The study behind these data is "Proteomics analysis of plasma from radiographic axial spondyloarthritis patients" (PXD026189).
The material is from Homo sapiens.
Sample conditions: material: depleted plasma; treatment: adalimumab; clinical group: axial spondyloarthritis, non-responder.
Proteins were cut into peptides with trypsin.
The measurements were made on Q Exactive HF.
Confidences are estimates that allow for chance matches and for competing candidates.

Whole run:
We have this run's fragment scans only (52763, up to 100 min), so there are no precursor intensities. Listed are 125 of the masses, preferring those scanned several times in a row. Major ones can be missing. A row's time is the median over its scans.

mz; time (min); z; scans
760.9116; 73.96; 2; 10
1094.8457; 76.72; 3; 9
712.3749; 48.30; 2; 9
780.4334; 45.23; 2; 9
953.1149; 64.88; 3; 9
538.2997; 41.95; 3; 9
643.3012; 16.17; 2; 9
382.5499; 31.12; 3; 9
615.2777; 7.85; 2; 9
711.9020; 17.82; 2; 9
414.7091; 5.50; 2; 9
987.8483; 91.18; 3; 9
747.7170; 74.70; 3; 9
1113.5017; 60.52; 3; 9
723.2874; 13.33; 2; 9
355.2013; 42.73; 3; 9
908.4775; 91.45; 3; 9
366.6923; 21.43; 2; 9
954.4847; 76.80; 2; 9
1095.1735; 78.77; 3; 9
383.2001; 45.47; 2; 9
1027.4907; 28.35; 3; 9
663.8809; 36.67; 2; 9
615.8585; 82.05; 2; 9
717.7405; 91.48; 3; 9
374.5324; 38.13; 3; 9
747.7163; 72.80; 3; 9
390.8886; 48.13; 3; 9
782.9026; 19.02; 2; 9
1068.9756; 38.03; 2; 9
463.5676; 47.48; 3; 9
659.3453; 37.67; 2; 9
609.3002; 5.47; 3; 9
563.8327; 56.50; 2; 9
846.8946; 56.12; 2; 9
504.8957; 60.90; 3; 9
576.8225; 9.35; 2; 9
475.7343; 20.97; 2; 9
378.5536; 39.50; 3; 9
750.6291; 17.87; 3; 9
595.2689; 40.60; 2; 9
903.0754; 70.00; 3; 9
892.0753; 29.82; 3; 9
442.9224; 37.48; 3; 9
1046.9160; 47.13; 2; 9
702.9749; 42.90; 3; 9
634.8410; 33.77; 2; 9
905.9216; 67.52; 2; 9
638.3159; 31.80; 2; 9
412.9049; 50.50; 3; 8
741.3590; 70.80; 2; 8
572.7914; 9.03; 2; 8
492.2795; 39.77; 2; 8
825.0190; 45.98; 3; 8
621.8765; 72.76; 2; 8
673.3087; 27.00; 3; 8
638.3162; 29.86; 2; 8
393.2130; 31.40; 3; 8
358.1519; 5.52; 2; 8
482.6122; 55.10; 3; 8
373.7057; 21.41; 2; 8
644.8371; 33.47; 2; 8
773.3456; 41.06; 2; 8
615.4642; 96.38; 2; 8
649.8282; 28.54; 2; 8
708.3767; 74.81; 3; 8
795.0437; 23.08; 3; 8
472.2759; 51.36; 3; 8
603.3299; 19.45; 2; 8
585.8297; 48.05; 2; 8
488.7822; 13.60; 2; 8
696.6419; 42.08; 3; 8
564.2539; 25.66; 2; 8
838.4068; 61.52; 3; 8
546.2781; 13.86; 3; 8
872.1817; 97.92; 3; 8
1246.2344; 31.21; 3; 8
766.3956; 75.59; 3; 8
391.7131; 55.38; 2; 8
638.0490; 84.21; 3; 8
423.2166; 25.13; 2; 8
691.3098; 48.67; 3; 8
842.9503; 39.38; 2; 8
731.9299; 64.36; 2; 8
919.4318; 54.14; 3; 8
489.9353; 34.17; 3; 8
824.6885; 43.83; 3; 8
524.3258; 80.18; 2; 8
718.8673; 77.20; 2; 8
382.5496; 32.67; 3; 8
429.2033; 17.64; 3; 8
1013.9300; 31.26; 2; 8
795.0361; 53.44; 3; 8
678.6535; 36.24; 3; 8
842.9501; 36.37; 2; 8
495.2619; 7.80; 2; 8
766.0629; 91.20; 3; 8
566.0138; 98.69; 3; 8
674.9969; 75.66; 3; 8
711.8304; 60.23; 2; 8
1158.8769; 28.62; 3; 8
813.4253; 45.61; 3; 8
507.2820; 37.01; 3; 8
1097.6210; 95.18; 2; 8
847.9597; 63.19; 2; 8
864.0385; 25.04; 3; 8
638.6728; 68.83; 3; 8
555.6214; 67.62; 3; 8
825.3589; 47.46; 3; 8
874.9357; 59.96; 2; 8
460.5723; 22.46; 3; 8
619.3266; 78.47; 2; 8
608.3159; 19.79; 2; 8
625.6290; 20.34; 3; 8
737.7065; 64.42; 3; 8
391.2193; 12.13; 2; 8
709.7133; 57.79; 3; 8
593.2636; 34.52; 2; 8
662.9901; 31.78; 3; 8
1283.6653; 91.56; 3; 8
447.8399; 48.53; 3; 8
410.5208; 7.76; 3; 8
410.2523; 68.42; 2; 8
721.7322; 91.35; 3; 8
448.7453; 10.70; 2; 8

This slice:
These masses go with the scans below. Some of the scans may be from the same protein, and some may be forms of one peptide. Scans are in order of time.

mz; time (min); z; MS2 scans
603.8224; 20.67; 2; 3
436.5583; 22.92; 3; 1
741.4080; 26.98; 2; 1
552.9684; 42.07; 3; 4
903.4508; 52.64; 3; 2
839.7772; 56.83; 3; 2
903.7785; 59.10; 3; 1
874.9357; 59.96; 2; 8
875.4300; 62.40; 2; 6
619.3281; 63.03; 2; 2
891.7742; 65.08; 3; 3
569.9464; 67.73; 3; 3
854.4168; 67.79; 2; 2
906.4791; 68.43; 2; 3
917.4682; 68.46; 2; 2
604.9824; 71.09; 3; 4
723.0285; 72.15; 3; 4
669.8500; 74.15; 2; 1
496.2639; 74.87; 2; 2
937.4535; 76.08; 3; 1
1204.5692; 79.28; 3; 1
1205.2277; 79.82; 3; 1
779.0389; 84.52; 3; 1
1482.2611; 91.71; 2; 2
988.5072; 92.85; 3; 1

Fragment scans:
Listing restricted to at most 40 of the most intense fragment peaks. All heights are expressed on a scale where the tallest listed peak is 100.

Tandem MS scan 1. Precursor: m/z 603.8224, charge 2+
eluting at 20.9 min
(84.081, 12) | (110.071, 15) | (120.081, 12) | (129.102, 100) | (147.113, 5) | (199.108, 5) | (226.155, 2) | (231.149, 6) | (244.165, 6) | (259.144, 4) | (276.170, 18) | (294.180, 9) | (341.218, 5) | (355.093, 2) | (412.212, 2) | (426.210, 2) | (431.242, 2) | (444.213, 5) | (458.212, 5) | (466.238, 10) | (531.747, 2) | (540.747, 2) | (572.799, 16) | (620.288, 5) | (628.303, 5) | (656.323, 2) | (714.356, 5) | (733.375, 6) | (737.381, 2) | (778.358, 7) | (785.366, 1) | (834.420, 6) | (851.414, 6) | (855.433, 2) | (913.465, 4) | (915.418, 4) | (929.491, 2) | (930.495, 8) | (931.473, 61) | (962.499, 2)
Matches:
#1 FKPTLSQ[+0.9840]QQ[+0.9840]K (confidence 0.40)
#2 FKPTLSQQ[+0.9840]Q[+0.9840]K (confidence 0.30)
#3 FKPTLSQ[+0.9840]Q[+0.9840]QK (confidence 0.25)
From: Inter-alpha-trypsin inhibitor heavy chain H4 (ITIH4, Q14624)
Interpreted peaks (best match):
129.102	y1-H2O
931.473	b8
276.170	b2
84.081	Imm-K-NH3
120.081	Imm-F
466.238	y8 2+
294.180	b5 2+
733.375	y6
834.420	y7
620.288	y5
147.113	y1
913.465	b8-H2O
259.144	b2-NH3
656.323	internal PTLSQ[+0.9840]Q

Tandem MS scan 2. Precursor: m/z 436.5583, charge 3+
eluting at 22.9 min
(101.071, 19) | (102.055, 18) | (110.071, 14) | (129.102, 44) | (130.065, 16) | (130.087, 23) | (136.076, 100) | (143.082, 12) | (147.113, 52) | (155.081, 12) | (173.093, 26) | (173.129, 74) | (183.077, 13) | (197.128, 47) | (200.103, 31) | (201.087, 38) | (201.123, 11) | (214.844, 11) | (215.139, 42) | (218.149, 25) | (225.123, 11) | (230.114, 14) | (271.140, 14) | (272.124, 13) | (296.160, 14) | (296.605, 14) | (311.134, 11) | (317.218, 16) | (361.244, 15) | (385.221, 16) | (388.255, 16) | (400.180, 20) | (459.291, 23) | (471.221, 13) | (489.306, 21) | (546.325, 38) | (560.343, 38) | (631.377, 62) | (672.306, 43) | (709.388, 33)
Matches:
#1 AEAQAQYSAAVAK (confidence 0.99)
From: Inter-alpha-trypsin inhibitor heavy chain H4 (ITIH4, Q14624)
Interpreted peaks:
136.076	Imm-Y
147.113	y1
129.102	y1-H2O
546.325	y6
201.087	b2
709.388	y7
200.103	internal AQ
173.093	a2
218.149	y2
459.291	y5
130.087	y1-NH3
400.180	b4
101.071	Imm-Q
102.055	Imm-E
388.255	y4
317.218	y3
271.140	internal AQA
230.114	internal SAA
183.077	b2-H2O
272.124	b3
471.221	b5
143.082	internal AA
201.123	y2-NH3

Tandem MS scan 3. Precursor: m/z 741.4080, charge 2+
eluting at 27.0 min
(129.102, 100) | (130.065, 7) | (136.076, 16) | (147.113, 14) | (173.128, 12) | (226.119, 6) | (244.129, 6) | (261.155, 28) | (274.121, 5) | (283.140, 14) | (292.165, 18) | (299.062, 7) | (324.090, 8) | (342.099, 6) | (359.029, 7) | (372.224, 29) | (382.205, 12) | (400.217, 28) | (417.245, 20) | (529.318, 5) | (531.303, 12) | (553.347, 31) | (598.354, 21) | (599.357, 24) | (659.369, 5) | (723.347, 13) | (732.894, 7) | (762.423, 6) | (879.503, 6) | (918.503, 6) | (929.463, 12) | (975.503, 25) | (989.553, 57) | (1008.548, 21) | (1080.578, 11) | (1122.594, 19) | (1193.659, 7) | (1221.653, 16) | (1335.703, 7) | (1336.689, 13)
Matches:
#1 RPSLVPASAENVNK (confidence 0.90)
From: Inter-alpha-trypsin inhibitor heavy chain H4 (ITIH4, Q14624)
Interpreted peaks:
129.102	y1-H2O
553.347	b5
261.155	y2
1008.548	b10
1122.594	b11
1221.653	b12
147.113	y1
929.463	y9
732.894	parent-NH3 2+
1193.659	a12
1335.703	b13
244.129	y2-NH3
879.503	b9

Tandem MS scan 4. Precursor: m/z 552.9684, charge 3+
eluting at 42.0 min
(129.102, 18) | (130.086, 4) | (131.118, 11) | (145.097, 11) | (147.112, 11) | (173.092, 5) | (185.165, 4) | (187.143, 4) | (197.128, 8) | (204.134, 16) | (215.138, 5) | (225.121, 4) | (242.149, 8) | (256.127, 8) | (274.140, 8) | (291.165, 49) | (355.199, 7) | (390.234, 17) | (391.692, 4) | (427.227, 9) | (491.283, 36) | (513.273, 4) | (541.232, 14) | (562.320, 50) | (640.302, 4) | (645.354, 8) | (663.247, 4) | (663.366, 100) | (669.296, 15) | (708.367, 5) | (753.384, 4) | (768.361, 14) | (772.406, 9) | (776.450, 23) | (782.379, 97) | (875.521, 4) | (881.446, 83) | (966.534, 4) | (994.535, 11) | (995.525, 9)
Matches:
#1 LQDRGPDVLTATVSGK (confidence 0.99)
From: Inter-alpha-trypsin inhibitor heavy chain H4 (ITIH4, Q14624)
Interpreted peaks:
663.366	y7
782.379	b7
881.446	b8
562.320	y6
291.165	y3
491.283	y5
776.450	y8
129.102	y1-H2O
390.234	y4
204.134	y2
147.112	y1
994.535	b9
145.097	internal TA-CO
772.406	y15 2+
645.354	y7-H2O
197.128	internal LT-H2O
274.140	y3-NH3
242.149	b2
173.092	internal TA
215.138	internal LT
966.534	a9
130.086	y1-NH3
225.121	b2-NH3
187.143	internal LT-CO
391.692	b7 2+
875.521	y9
513.273	b4

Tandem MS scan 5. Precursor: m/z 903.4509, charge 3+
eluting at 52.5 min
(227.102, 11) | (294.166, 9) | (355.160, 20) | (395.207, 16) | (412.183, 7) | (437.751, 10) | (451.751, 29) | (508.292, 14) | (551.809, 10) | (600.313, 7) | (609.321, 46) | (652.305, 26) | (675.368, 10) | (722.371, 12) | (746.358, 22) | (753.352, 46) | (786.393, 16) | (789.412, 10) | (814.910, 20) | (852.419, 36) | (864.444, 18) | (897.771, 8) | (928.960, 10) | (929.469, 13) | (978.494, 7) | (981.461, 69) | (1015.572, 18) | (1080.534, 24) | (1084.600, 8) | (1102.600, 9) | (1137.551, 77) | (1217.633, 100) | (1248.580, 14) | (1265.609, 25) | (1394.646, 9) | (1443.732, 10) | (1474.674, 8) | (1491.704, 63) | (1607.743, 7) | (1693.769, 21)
Matches:
#1 HRQGPVNLLSDPEQGVEVTGQYER (confidence 0.99)
From: Inter-alpha-trypsin inhibitor heavy chain H4 (ITIH4, Q14624)
Interpreted peaks:
1217.633	b11
1137.551	y10
981.461	y8
1491.704	y13
753.352	y6
609.321	b11 2+
852.419	y7
451.751	b8 2+
652.305	y5
1265.609	y11
1080.534	y9
746.358	y13 2+
1693.769	y15
814.910	b15 2+
355.160	internal PEQ
864.444	b16 2+
1015.572	b9
786.393	b14 2+
395.207	b7 2+
1248.580	y11-NH3
508.292	b9 2+
929.469	b17 2+ 13C
722.371	b13 2+
227.102	internal PE
789.412	b7
1443.732	b13
928.960	b17 2+
675.368	b6
551.809	b10 2+
1102.600	b10
294.166	b2
1394.646	y12
897.771	parent-NH3 3+
1474.674	y13-NH3
1084.600	b10-H2O
600.313	b11-H2O 2+
978.494	b18 2+
412.183	internal PEQG

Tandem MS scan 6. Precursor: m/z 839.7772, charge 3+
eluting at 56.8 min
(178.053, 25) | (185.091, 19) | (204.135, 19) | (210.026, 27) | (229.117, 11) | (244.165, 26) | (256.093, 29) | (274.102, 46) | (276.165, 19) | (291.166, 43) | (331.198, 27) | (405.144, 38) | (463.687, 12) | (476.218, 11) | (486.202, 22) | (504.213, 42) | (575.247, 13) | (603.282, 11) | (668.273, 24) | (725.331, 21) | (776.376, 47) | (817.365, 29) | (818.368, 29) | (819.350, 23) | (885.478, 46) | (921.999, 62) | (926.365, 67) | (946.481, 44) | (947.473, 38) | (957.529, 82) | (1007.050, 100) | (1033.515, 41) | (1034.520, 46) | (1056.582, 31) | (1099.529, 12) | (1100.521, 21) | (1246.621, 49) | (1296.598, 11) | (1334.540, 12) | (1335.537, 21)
Matches:
#1 GSEMVVAGKLQ[+0.9840]DRGPDVLTATVSGK isolated at M+1 (confidence 0.90)
From: Inter-alpha-trypsin inhibitor heavy chain H4 (ITIH4, Q14624)
Interpreted peaks:
1007.050	y20 2+
957.529	y19 2+
921.999	y18 2+
274.102	b3
291.166	y3
504.213	b5
405.144	b4
1056.582	y21 2+
256.093	b3-H2O
486.202	b5-H2O
204.135	y2
476.218	a5
603.282	b6

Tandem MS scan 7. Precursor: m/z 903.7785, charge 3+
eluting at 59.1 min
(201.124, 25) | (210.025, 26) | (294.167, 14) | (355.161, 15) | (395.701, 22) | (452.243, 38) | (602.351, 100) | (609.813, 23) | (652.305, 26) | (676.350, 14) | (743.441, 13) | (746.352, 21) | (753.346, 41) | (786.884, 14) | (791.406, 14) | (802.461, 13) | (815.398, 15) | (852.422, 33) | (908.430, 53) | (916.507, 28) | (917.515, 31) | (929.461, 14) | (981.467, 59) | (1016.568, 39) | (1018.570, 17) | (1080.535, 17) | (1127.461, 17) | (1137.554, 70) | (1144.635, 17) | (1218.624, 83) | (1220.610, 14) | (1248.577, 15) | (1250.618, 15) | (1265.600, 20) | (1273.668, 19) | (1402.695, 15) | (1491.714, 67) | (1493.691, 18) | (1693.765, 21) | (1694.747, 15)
Against scan 5, the neutral mass is about 0.98 Da heavier. Recurring here: scan 5's y7, y8, y9, y10, y11, y13, y13 2+ and y15. Shifted by that mass, divided by the ion's charge: scan 5's b6 to 676.350, b7 2+ to 395.701, b8 2+ to 452.243, b9 to 1016.568, b11 to 1218.624.
Matches:
#1 HRQ[+0.9840]GPVNLLSDPEQGVEVTGQYER (confidence 0.90)
From: Inter-alpha-trypsin inhibitor heavy chain H4 (ITIH4, Q14624)
Interpreted peaks:
1218.624	b11
1137.554	y10
1491.714	y13
981.467	y8
753.346	y6
1016.568	b9
452.243	b8 2+
852.422	y7
652.305	y5
201.124	internal LS
609.813	b11 2+
395.701	b7 2+
746.352	y13 2+
1693.765	y15
1265.600	y11
1080.535	y9
355.161	internal PEQ
815.398	b15 2+
1248.577	y11-NH3
929.461	b17 2+
294.167	b2
676.350	b6
786.884	b14 2+

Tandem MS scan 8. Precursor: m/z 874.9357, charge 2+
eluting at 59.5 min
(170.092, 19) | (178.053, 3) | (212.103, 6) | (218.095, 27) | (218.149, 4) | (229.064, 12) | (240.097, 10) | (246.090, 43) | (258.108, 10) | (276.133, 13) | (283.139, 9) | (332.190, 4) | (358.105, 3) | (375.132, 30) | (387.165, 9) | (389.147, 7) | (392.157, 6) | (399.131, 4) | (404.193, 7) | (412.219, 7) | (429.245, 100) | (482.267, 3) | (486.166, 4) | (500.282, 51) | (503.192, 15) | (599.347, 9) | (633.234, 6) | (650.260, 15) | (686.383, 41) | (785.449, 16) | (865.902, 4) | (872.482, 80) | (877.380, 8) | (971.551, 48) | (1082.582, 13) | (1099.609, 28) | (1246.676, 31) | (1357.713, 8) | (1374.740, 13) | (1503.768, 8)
Matches:
#1 NMEQFQVSVSVAPNAK (confidence 0.99)
From: Inter-alpha-trypsin inhibitor heavy chain H4 (ITIH4, Q14624)
Interpreted peaks:
429.245	y4
872.482	y9
500.282	y5
971.551	y10
246.090	b2
686.383	y7
1246.676	y12
375.132	b3
1099.609	y11
218.095	a2
785.449	y8
503.192	b4
650.260	b5
1374.740	y13
1082.582	y11-NH3
276.133	internal QF
229.064	b2-NH3
240.097	internal EQ-H2O
258.108	internal EQ
599.347	y6
283.139	internal APN
1503.768	y14
1357.713	y13-NH3
877.380	b7
389.147	internal MEQ
412.219	y4-NH3
404.193	internal QFQ
633.234	b5-NH3
212.103	internal PN
486.166	b4-NH3
332.190	y3
218.149	y2
358.105	b3-NH3

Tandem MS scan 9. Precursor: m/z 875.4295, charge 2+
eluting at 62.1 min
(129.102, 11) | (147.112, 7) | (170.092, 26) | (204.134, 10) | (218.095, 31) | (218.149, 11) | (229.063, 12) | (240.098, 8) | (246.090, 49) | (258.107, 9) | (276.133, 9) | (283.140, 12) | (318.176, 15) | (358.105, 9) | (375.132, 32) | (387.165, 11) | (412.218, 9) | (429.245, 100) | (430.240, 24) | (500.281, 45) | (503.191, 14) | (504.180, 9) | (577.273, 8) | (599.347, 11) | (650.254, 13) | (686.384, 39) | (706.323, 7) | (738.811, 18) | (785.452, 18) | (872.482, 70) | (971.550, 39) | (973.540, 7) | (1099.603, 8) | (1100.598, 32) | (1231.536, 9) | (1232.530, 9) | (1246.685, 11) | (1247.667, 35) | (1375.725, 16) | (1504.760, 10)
Compared with scan 8, this peptide measures about 0.99 Da heavier. The peaks in common include that scan's y2, y4, y5, y6, y7, y8, y9 and y10. Moved by the same mass: that scan's y11 to 1100.598, y12 to 1247.667, y13 to 1375.725, y14 to 1504.760.
Matches:
#1 NMEQFQ[+0.9840]VSVSVAPNAK (confidence 0.99)
From: Inter-alpha-trypsin inhibitor heavy chain H4 (ITIH4, Q14624)
Interpreted peaks:
429.245	y4
872.482	y9
246.090	b2
500.281	y5
971.550	y10
686.384	y7
1247.667	y12
375.132	b3
1100.598	y11
218.095	a2
785.452	y8
1375.725	y13
503.191	b4
650.254	b5
283.140	internal APN
229.063	b2-NH3
599.347	y6
218.149	y2
129.102	y1-H2O
1504.760	y14
412.218	y4-NH3
258.107	internal EQ
276.133	internal QF
358.105	b3-NH3
240.098	internal EQ-H2O
147.112	y1

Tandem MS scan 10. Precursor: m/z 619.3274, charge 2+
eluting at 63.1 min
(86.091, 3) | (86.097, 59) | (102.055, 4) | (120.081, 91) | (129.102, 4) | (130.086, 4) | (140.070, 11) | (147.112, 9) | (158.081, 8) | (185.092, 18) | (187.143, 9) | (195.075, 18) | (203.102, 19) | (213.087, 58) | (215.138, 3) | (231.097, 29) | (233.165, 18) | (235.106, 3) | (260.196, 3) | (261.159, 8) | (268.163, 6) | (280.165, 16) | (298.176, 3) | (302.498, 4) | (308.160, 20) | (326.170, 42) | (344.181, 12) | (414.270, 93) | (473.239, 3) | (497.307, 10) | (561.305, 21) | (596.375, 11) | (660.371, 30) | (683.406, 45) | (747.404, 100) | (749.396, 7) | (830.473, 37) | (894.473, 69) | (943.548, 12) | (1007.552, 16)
Matches:
#1 ETLFSVM[+15.9949]PGLK (confidence 0.99)
From: Inter-alpha-trypsin inhibitor heavy chain H4 (ITIH4, Q14624)
Interpreted peaks:
747.404	y7
414.270	y4
120.081	Imm-F
894.473	y8
86.097	Imm-L/I
213.087	b2-H2O
683.406	y7-CH4SO
326.170	b3-H2O
830.473	y8-CH4SO
660.371	y6
231.097	b2
561.305	y5
203.102	a2
233.165	internal LF-CO
1007.552	y9
344.181	b3
596.375	y6-CH4SO
497.307	y5-CH4SO
187.143	internal TL-CO
147.112	y1
261.159	internal LF
268.163	internal PGL
130.086	y1-NH3
129.102	y1-H2O
102.055	a1
260.196	y2
235.106	internal FS
473.239	b4-H2O
215.138	internal TL

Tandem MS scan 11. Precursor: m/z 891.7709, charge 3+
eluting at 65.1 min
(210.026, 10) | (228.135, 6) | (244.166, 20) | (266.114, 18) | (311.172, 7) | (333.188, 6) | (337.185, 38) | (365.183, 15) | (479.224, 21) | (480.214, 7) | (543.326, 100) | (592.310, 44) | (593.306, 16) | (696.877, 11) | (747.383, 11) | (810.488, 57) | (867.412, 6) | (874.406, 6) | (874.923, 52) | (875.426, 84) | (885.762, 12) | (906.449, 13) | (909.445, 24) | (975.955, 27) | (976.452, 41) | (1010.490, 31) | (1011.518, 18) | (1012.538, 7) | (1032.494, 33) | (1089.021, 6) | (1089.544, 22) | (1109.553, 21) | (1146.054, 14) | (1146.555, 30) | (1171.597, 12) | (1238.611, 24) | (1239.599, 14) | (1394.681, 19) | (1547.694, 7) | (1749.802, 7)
Matches:
#1 Q[+0.9840]GPVNLLSDPEQGVEVTGQYEREK (confidence 0.45)
#2 QGPVN[+0.9840]LLSDPEQGVEVTGQYEREK (confidence 0.40)
From: Inter-alpha-trypsin inhibitor heavy chain H4 (ITIH4, Q14624)
Interpreted peaks (best match):
875.426	y15 2+ 13C
874.923	y15 2+
592.310	b6-H2O
976.452	y17 2+ 13C
1032.494	y18 2+
1010.490	y8
1146.555	y20 2+ 13C
975.955	y17 2+
909.445	y7
1238.611	y10
1109.553	y9
479.224	b5-H2O
1394.681	y12
266.114	b3-H2O
365.183	b4-H2O
1146.054	y20 2+
885.762	parent-H2O 3+
480.214	b5-NH3
311.172	internal PVN
1547.694	b15-NH3
228.135	internal NL
1089.021	y19 2+

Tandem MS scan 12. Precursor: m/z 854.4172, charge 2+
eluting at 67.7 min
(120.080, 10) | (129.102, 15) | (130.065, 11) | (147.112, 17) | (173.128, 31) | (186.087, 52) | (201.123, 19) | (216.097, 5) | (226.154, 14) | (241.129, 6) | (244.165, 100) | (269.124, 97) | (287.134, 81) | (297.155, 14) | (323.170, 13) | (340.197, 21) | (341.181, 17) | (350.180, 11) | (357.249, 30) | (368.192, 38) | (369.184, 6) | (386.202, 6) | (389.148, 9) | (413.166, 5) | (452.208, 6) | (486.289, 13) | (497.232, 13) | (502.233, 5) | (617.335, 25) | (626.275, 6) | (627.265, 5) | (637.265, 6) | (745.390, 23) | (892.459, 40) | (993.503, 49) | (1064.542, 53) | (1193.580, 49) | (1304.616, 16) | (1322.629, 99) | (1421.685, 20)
Matches:
#1 ANTVQ[+0.9840]EATFQMELPK (confidence 0.99)
From: Inter-alpha-trypsin inhibitor heavy chain H4 (ITIH4, Q14624)
Interpreted peaks:
244.165	y2
1322.629	y11
269.124	b3-H2O
287.134	b3
1064.542	y9
186.087	b2
993.503	y8
1193.580	y10
892.459	y7
368.192	b4-H2O
173.128	internal TV-CO
357.249	y3
617.335	y5
745.390	y6
1421.685	y12
201.123	internal TV
147.112	y1
1304.616	y11-H2O
129.102	y1-H2O
226.154	y2-H2O
486.289	y4
497.232	b5-H2O
120.080	Imm-F
389.148	internal QME
386.202	b4
626.275	b6-H2O
627.265	b6-NH3
216.097	internal NT
502.233	internal QMEL

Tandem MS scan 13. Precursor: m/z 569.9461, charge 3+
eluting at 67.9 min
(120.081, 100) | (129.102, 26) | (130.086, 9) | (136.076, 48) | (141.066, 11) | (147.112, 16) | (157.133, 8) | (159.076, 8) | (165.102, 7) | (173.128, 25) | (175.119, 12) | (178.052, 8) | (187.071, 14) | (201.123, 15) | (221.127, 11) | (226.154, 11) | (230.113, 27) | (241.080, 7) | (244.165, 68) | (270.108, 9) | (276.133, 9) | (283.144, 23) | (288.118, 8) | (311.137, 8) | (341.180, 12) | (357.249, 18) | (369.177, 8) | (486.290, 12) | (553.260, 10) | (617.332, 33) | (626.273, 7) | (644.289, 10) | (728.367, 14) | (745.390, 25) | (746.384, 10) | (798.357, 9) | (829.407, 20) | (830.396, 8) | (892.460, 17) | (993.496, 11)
Same neutral mass as scan 12, in a different charge state and at about the same time. A modification may sit on another residue here, which would move the fragments between the two sites. The peaks in common include that scan's y1, y2, y3, y4, y5, y6, y7 and y8.
Matches:
#1 AN[+0.9840]TVQEATFQMELPK (confidence 0.98)
From: Inter-alpha-trypsin inhibitor heavy chain H4 (ITIH4, Q14624)
Interpreted peaks:
120.081	Imm-F
244.165	y2
617.332	y5
129.102	y1-H2O
745.390	y6
173.128	internal TV-CO
357.249	y3
892.460	y7
147.112	y1
201.123	internal TV
728.367	y6-NH3
187.071	b2
486.290	y4
993.496	y8
226.154	y2-H2O
644.289	b6
276.133	internal FQ
130.086	y1-NH3
270.108	b3-H2O
798.357	b8-H2O
159.076	a2
288.118	b3
369.177	b4-H2O
626.273	b6-H2O

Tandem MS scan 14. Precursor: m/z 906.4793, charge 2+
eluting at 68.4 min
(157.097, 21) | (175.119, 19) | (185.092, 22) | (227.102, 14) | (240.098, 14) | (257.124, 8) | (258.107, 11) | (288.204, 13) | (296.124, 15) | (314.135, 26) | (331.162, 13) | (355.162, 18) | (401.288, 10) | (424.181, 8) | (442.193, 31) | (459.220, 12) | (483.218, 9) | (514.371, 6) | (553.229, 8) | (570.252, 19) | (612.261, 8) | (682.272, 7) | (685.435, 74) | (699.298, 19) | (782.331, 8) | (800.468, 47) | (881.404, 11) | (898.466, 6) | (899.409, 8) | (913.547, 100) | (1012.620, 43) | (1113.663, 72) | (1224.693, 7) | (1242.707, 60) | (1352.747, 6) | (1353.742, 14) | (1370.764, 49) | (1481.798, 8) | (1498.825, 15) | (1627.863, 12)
Matches:
#1 SPEQQETVLDGNLIIR (confidence 0.99)
From: Inter-alpha-trypsin inhibitor heavy chain H4 (ITIH4, Q14624)
Interpreted peaks:
913.547	y8
685.435	y6
1113.663	y10
1242.707	y11
1370.764	y12
800.468	y7
1012.620	y9
442.193	b4
314.135	b3
185.092	b2
157.097	a2
175.119	y1
570.252	b5
699.298	b6
355.162	internal PEQ
1498.825	y13
296.124	b3-H2O
1353.742	y12-NH3
227.102	internal PE
240.098	internal EQ-H2O
288.204	y2
1627.863	y14
258.107	internal EQ
881.404	b8-H2O
401.288	y3
483.218	internal PEQQ
553.229	b5-NH3
612.261	internal PEQQE
424.181	b4-H2O
899.409	b8
782.331	b7-H2O
1481.798	y13-NH3
257.124	internal QQ
682.272	b6-NH3
1224.693	y11-H2O
514.371	y4
1352.747	y12-H2O

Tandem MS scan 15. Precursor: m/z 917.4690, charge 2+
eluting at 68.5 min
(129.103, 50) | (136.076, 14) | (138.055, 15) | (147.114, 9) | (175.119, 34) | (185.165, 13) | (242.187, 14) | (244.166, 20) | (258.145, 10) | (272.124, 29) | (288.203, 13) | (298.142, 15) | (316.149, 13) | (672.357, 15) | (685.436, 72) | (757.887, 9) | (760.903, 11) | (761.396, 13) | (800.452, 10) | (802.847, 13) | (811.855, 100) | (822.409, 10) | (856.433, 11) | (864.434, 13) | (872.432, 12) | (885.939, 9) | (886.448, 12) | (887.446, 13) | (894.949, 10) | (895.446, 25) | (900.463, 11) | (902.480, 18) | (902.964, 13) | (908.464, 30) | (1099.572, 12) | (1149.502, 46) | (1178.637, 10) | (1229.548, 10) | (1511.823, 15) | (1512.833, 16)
Matches:
#1 SPEQQETVLDGNLIIR, carrying a sodium ion in place of a proton (+21.982 Da) at an undetermined site (confidence 0.30)
From: Inter-alpha-trypsin inhibitor heavy chain H4 (ITIH4, Q14624), if the peptide is right
Interpreted peaks:
685.436	y6
1149.502	b10
175.119	y1
908.464	parent-H2O 2+
288.203	y2

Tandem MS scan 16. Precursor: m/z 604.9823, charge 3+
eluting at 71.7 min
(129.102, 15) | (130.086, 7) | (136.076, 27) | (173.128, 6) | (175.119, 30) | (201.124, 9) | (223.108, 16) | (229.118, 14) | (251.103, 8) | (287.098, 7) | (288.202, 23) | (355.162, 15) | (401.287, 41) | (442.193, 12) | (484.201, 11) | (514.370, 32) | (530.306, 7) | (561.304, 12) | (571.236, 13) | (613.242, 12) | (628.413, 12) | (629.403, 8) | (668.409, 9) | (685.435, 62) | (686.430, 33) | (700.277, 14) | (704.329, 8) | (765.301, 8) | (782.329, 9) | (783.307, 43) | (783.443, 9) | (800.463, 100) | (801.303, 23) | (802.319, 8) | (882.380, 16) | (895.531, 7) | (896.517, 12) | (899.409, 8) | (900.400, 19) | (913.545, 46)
Against scan 14, this peptide measures about 0.98 Da heavier. The peaks in common include that scan's b4, y1, y2, y3, y4, y6, y7 and y8. Shifted by that mass: scan 14's b5 to 571.236, b6 to 700.277, b8 to 900.400.
Matches:
#1 SPEQQ[+0.9840]ETVLDGNLIIR (confidence 0.90)
#2 SPEQ[+0.9840]QETVLDGNLIIR (confidence 0.05)
From: Inter-alpha-trypsin inhibitor heavy chain H4 (ITIH4, Q14624)
Interpreted peaks (best match):
800.463	y7
685.435	y6
913.545	y8
401.287	y3
514.370	y4
175.119	y1
288.202	y2
900.400	b8
882.380	b8-H2O
355.162	internal PEQ
700.277	b6
229.118	internal LD
571.236	b5
442.193	b4
896.517	y8-NH3
613.242	internal PEQQ[+0.9840]E
628.413	y5
484.201	internal PEQQ[+0.9840]
668.409	y6-NH3
201.124	internal TV
895.531	y8-H2O
287.098	internal DGN
173.128	internal TV-CO

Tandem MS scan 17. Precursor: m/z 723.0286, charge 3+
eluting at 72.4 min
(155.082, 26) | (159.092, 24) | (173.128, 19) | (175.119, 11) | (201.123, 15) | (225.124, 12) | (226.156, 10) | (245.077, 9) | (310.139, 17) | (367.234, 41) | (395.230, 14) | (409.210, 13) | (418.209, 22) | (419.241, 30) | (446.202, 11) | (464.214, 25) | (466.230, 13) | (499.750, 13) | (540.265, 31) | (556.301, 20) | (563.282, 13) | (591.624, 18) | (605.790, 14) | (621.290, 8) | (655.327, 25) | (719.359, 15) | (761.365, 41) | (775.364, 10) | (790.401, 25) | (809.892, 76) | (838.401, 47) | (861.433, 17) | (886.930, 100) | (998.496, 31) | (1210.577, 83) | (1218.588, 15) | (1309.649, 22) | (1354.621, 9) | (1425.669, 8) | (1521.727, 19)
Matches:
#1 [-17.0265]-QLGLPGPPDVPDHAAYHPFR (confidence 0.99)
From: Inter-alpha-trypsin inhibitor heavy chain H4 (ITIH4, Q14624)
Interpreted peaks:
886.930	y16 2+
1210.577	y10
809.892	y14 2+
838.401	y15 2+
367.234	a4
761.365	y13 2+
998.496	y8
419.241	y3
155.082	internal PG
464.214	internal PGPPD
655.327	y11 2+
790.401	y6
1309.649	y11
556.301	y4
1521.727	y13
861.433	y7
310.139	internal PPD
719.359	y5
605.790	y10 2+
395.230	b4
563.282	internal PGPPDV
409.210	internal PPDV
499.750	y8 2+
225.124	b2
175.119	y1
621.290	internal PPDVPD

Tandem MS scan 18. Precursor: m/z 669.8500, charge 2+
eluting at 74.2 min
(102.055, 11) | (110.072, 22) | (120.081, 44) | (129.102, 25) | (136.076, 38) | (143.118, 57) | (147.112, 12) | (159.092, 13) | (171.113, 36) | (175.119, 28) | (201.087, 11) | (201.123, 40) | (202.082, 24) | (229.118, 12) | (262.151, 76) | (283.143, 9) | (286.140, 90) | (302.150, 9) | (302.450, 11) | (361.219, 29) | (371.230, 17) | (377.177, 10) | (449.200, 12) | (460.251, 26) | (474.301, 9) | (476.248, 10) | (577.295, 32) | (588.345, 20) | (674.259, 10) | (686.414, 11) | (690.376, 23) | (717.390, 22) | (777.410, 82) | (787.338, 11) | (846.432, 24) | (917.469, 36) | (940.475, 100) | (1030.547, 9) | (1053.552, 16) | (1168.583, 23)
Matches:
#1 GIDIYSLTVDSR (confidence 0.99)
From: Inter-alpha-trypsin inhibitor heavy chain H4 (ITIH4, Q14624)
Interpreted peaks:
940.475	y8
286.140	b3
777.410	y7
262.151	y2
143.118	a2
201.123	internal SL
136.076	Imm-Y
171.113	b2
577.295	y5
175.119	y1
1168.583	y10
690.376	y6
1053.552	y9
229.118	internal ID
476.248	y4
377.177	y3

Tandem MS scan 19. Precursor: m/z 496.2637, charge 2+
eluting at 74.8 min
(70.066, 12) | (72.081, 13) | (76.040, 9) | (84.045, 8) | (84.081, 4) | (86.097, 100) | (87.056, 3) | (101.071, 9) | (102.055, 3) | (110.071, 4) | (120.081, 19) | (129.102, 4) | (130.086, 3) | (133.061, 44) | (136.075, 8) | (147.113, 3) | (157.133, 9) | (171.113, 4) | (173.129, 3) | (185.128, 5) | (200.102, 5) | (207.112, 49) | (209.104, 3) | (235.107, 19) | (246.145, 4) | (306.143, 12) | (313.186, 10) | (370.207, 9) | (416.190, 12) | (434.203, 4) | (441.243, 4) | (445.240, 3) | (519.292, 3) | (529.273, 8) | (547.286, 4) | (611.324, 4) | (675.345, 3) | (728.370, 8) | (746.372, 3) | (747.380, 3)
Matches:
#1 SFAAGIQALGG (confidence 0.99)
From: Inter-alpha-trypsin inhibitor heavy chain H4 (ITIH4, Q14624)
Interpreted peaks:
86.097	Imm-L/I
207.112	a2
133.061	y2
235.107	b2
120.081	Imm-F
306.143	b3
416.190	b5-H2O
313.186	internal IQA
101.071	Imm-Q
76.040	y1
157.133	internal AL-CO
370.207	internal AGIQ
529.273	b6-H2O
728.370	b8-H2O
84.045	Imm-Q-NH3
185.128	internal AL
200.102	internal QA
171.113	internal GI
434.203	b5
547.286	b6
246.145	y3
445.240	y5
519.292	a6
675.345	b7

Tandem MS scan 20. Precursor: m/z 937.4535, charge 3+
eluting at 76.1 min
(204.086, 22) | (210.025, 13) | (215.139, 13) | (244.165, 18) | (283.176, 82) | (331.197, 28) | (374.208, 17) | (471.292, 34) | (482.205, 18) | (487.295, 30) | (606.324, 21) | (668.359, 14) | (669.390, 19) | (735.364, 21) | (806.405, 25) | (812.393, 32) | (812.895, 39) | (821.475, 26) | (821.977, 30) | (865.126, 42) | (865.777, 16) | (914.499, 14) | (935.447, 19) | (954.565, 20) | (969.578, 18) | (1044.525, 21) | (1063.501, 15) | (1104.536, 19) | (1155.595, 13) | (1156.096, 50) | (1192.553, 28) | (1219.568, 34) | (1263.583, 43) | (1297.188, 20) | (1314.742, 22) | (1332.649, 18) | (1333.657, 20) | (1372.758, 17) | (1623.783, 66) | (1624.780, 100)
Matches:
#1 LPTQ[+0.9840]NITFQTESSVAEQEAEFQSPK (confidence 0.45)
#2 LPTQN[+0.9840]ITFQTESSVAEQEAEFQSPK (confidence 0.30)
#3 LPTQNITFQTESSVAEQEAEFQSPK isolated at M+1 (confidence 0.05)
From: Inter-alpha-trypsin inhibitor heavy chain H4 (ITIH4, Q14624), if the peptide is right
Interpreted peaks (best match):
1263.583	y11
1192.553	y10
331.197	y3
806.405	y7
606.324	y5
735.364	y6
1044.525	b9
935.447	y8
244.165	y2
1063.501	y9
668.359	b6

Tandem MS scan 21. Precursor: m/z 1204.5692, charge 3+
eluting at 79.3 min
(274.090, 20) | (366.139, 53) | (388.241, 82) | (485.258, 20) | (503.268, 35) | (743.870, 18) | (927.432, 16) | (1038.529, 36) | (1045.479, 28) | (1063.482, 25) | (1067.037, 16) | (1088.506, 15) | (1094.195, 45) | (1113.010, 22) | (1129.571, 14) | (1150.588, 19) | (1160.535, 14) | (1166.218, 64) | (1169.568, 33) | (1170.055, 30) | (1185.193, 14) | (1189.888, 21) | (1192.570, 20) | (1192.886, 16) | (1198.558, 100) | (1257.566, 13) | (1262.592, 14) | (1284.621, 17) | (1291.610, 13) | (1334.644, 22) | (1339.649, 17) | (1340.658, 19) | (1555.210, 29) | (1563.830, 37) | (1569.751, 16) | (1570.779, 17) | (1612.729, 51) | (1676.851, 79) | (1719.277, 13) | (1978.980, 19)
Matches:
#1 DTDRFSSHVGGTLGQFYQEVLWGSPAASDDGRR (confidence 0.90)
From: Inter-alpha-trypsin inhibitor heavy chain H4 (ITIH4, Q14624)
Interpreted peaks:
1198.558	parent-H2O 3+
388.241	y3
1166.218	y32 3+
1612.729	b30 2+
1094.195	y30 3+
503.268	y4
1169.568	b21 2+
1555.210	b29 2+
1045.479	b9
1063.482	b19 2+
1334.644	b24 2+
1113.010	b20 2+
485.258	y4-H2O
743.870	y14 2+
927.432	y9-NH3
1088.506	y11
1160.535	b21-H2O 2+
1262.592	b22 2+
1257.566	y12-NH3
1719.277	b32 2+

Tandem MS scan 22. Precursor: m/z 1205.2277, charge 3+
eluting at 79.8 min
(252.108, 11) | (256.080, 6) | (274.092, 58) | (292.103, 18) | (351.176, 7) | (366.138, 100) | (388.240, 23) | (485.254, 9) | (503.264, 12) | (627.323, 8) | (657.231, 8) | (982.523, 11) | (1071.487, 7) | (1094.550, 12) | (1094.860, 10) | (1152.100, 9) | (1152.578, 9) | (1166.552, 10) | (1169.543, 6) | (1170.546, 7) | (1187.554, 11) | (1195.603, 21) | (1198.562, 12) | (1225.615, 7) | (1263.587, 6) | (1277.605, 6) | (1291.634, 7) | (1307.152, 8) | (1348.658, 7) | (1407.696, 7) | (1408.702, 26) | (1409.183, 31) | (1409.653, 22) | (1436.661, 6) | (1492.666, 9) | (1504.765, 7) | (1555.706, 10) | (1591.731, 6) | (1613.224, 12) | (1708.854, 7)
Matches:
#1 DTDRFSSHVGGTLGQFYQ[+0.9840]EVLWGSPAASDDGRR isolated at M+1 (confidence 0.25)
#2 DTDRFSSHVGGTLGQ[+0.9840]FYQEVLWGSPAASDDGRR isolated at M+1 (confidence 0.25)
#3 DTDRFSSHVGGTLGQ[+0.9840]FYQ[+0.9840]EVLWGSPAASDDGRR (confidence 0.05)
From: Inter-alpha-trypsin inhibitor heavy chain H4 (ITIH4, Q14624), if the peptide is right
Interpreted peaks (best match):
388.240	y3
503.264	y4
1613.224	b30 2+
1555.706	b29 2+
1166.552	y32 3+
485.254	y4-H2O
1071.487	y11-NH3

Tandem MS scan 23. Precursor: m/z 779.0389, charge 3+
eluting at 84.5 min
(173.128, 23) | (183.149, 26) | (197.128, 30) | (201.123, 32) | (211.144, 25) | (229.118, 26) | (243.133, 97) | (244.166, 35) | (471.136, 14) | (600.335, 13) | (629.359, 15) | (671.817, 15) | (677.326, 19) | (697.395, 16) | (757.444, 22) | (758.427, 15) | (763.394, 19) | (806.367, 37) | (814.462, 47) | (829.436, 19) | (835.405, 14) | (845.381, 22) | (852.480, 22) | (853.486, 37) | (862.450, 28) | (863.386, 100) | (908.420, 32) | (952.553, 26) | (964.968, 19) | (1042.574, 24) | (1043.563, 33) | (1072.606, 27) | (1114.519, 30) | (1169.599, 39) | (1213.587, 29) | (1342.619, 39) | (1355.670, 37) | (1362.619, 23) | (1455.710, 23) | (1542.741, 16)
Matches:
#1 RLDYQ[+0.9840]EGPPGVEISC[+57.0215]WSVEL (confidence 0.85)
From: Inter-alpha-trypsin inhibitor heavy chain H4 (ITIH4, Q14624)
Interpreted peaks:
863.386	b7
243.133	y2-H2O
1342.619	b12
806.367	b6
1114.519	b10
1213.587	b11
1455.710	b13
845.381	b7-H2O
677.326	b5
1542.741	b14
671.817	b12 2+

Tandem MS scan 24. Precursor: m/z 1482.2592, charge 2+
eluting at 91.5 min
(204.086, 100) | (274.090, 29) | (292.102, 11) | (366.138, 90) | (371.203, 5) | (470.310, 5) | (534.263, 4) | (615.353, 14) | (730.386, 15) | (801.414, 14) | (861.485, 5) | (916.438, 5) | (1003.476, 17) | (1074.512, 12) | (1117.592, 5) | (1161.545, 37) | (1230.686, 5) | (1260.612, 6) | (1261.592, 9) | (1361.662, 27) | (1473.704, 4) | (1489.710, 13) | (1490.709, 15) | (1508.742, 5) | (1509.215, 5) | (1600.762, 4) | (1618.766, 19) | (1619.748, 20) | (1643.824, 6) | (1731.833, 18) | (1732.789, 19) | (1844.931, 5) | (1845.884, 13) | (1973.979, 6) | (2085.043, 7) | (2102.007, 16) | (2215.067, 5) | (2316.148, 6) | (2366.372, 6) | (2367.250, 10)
Matches:
#1 LWAYLTIQQ[+0.9840]LLEQTVSASDADQQALR isolated at M+1 (confidence 0.75)
#2 LWAYLTIQ[+0.9840]QLLEQTVSASDADQQALR isolated at M+1 (confidence 0.15)
From: Inter-alpha-trypsin inhibitor heavy chain H4 (ITIH4, Q14624)
Interpreted peaks (best match):
1161.545	y11
1361.662	y13
1618.766	y15
1731.833	y16
1003.476	y9
2102.007	y19
730.386	y6
1490.709	y14 13C
801.414	y7
615.353	y5
1489.710	y14
1074.512	y10
2085.043	y19-NH3
1260.612	y12
1973.979	y18
2316.148	y21
371.203	b3
1844.931	y17
861.485	b7
2215.067	y20
916.438	y8
1600.762	y15-H2O
534.263	b4

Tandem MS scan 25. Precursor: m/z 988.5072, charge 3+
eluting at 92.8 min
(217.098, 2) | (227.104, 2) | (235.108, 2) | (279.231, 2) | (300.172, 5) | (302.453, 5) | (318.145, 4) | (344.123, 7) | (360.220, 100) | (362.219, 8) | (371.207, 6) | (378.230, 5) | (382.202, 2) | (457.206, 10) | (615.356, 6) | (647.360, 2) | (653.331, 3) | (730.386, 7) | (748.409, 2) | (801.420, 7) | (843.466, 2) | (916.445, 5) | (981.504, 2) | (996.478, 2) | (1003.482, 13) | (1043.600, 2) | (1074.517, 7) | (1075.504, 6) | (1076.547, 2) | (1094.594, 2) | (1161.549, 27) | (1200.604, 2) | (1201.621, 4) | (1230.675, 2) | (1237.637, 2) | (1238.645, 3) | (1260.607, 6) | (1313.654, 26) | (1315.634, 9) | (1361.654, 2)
Matches:
#1 LWAYLTIQQ[+0.9840]LLEQTVSASDADQQALR isolated at M+1 (confidence 0.35)
#2 LWAYLTIQ[+0.9840]QLLEQTVSASDADQQALR isolated at M+1 (confidence 0.30)
#3 LWAYLTIQ[+0.9840]Q[+0.9840]LLEQTVSASDADQQALR (confidence 0.10)
#4 LWAYLTIQQ[+0.9840]LLEQ[+0.9840]TVSASDADQQALR (confidence 0.10)
From: Inter-alpha-trypsin inhibitor heavy chain H4 (ITIH4, Q14624), if the peptide is right
Interpreted peaks (best match):
1161.549	y11
1003.482	y9
1074.517	y10
730.386	y6
801.420	y7
1260.607	y12
371.207	b3
615.356	y5
916.445	y8
300.172	b2
843.466	b7-H2O
1361.654	y13
647.360	b5
748.409	b6

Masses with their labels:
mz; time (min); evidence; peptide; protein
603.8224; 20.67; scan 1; FKPTLSQ[+0.9840]QQ[+0.9840]K (site uncertain); ITIH4
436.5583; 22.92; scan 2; AEAQAQYSAAVAK; ITIH4
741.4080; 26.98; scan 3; RPSLVPASAENVNK; ITIH4
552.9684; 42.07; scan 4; LQDRGPDVLTATVSGK; ITIH4
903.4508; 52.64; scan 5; HRQGPVNLLSDPEQGVEVTGQYER; ITIH4
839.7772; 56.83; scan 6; GSEMVVAGKLQ[+0.9840]DRGPDVLTATVSGK isolated at M+1; ITIH4
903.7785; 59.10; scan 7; HRQ[+0.9840]GPVNLLSDPEQGVEVTGQYER; ITIH4
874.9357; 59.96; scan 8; NMEQFQVSVSVAPNAK; ITIH4
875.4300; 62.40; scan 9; NMEQFQ[+0.9840]VSVSVAPNAK; ITIH4
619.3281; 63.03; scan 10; ETLFSVM[+15.9949]PGLK; ITIH4
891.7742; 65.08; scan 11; Q[+0.9840]GPVNLLSDPEQGVEVTGQYEREK (site uncertain); ITIH4
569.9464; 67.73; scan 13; AN[+0.9840]TVQEATFQMELPK; ITIH4
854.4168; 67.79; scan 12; ANTVQ[+0.9840]EATFQMELPK; ITIH4
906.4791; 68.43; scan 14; SPEQQETVLDGNLIIR; ITIH4
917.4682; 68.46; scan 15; SPEQQETVLDGNLIIR plus a sodium ion in place of a proton (+21.982 Da), site not determined (only a guess); ITIH4, if the peptide is right
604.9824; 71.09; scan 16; SPEQQ[+0.9840]ETVLDGNLIIR (site uncertain); ITIH4
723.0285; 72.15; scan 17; [-17.0265]-QLGLPGPPDVPDHAAYHPFR; ITIH4
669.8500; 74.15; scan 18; GIDIYSLTVDSR; ITIH4
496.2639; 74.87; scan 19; SFAAGIQALGG; ITIH4
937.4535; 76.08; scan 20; LPTQ[+0.9840]NITFQTESSVAEQEAEFQSPK (only a guess); ITIH4, if the peptide is right
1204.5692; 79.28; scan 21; DTDRFSSHVGGTLGQFYQEVLWGSPAASDDGRR; ITIH4
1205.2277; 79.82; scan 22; DTDRFSSHVGGTLGQFYQ[+0.9840]EVLWGSPAASDDGRR isolated at M+1 (only a guess); ITIH4, if the peptide is right
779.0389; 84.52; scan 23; RLDYQ[+0.9840]EGPPGVEISC[+57.0215]WSVEL; ITIH4
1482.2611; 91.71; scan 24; LWAYLTIQQ[+0.9840]LLEQTVSASDADQQALR isolated at M+1 (uncertain); ITIH4
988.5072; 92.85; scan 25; LWAYLTIQQ[+0.9840]LLEQTVSASDADQQALR isolated at M+1 (only a guess); ITIH4, if the peptide is right

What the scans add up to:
- Scans 1, 2, 3, 4, 5, 6, 7, 8, 9, 10, 11, 12, 13, 14, 16, 17, 18, 19, 21, 23 and 24: 17 peptides of Inter-alpha-trypsin inhibitor heavy chain H4 (ITIH4, Q14624). These scans cover residues 32-43, 61-75, 99-111, 124-139, 215-240, 323-336, 339-349, 488-512, 547-572, 669-688, 752-777, 816-826, 863-895 and 911-930 of its 930 residues. Scans 15, 20, 22 and 25 may belong here too.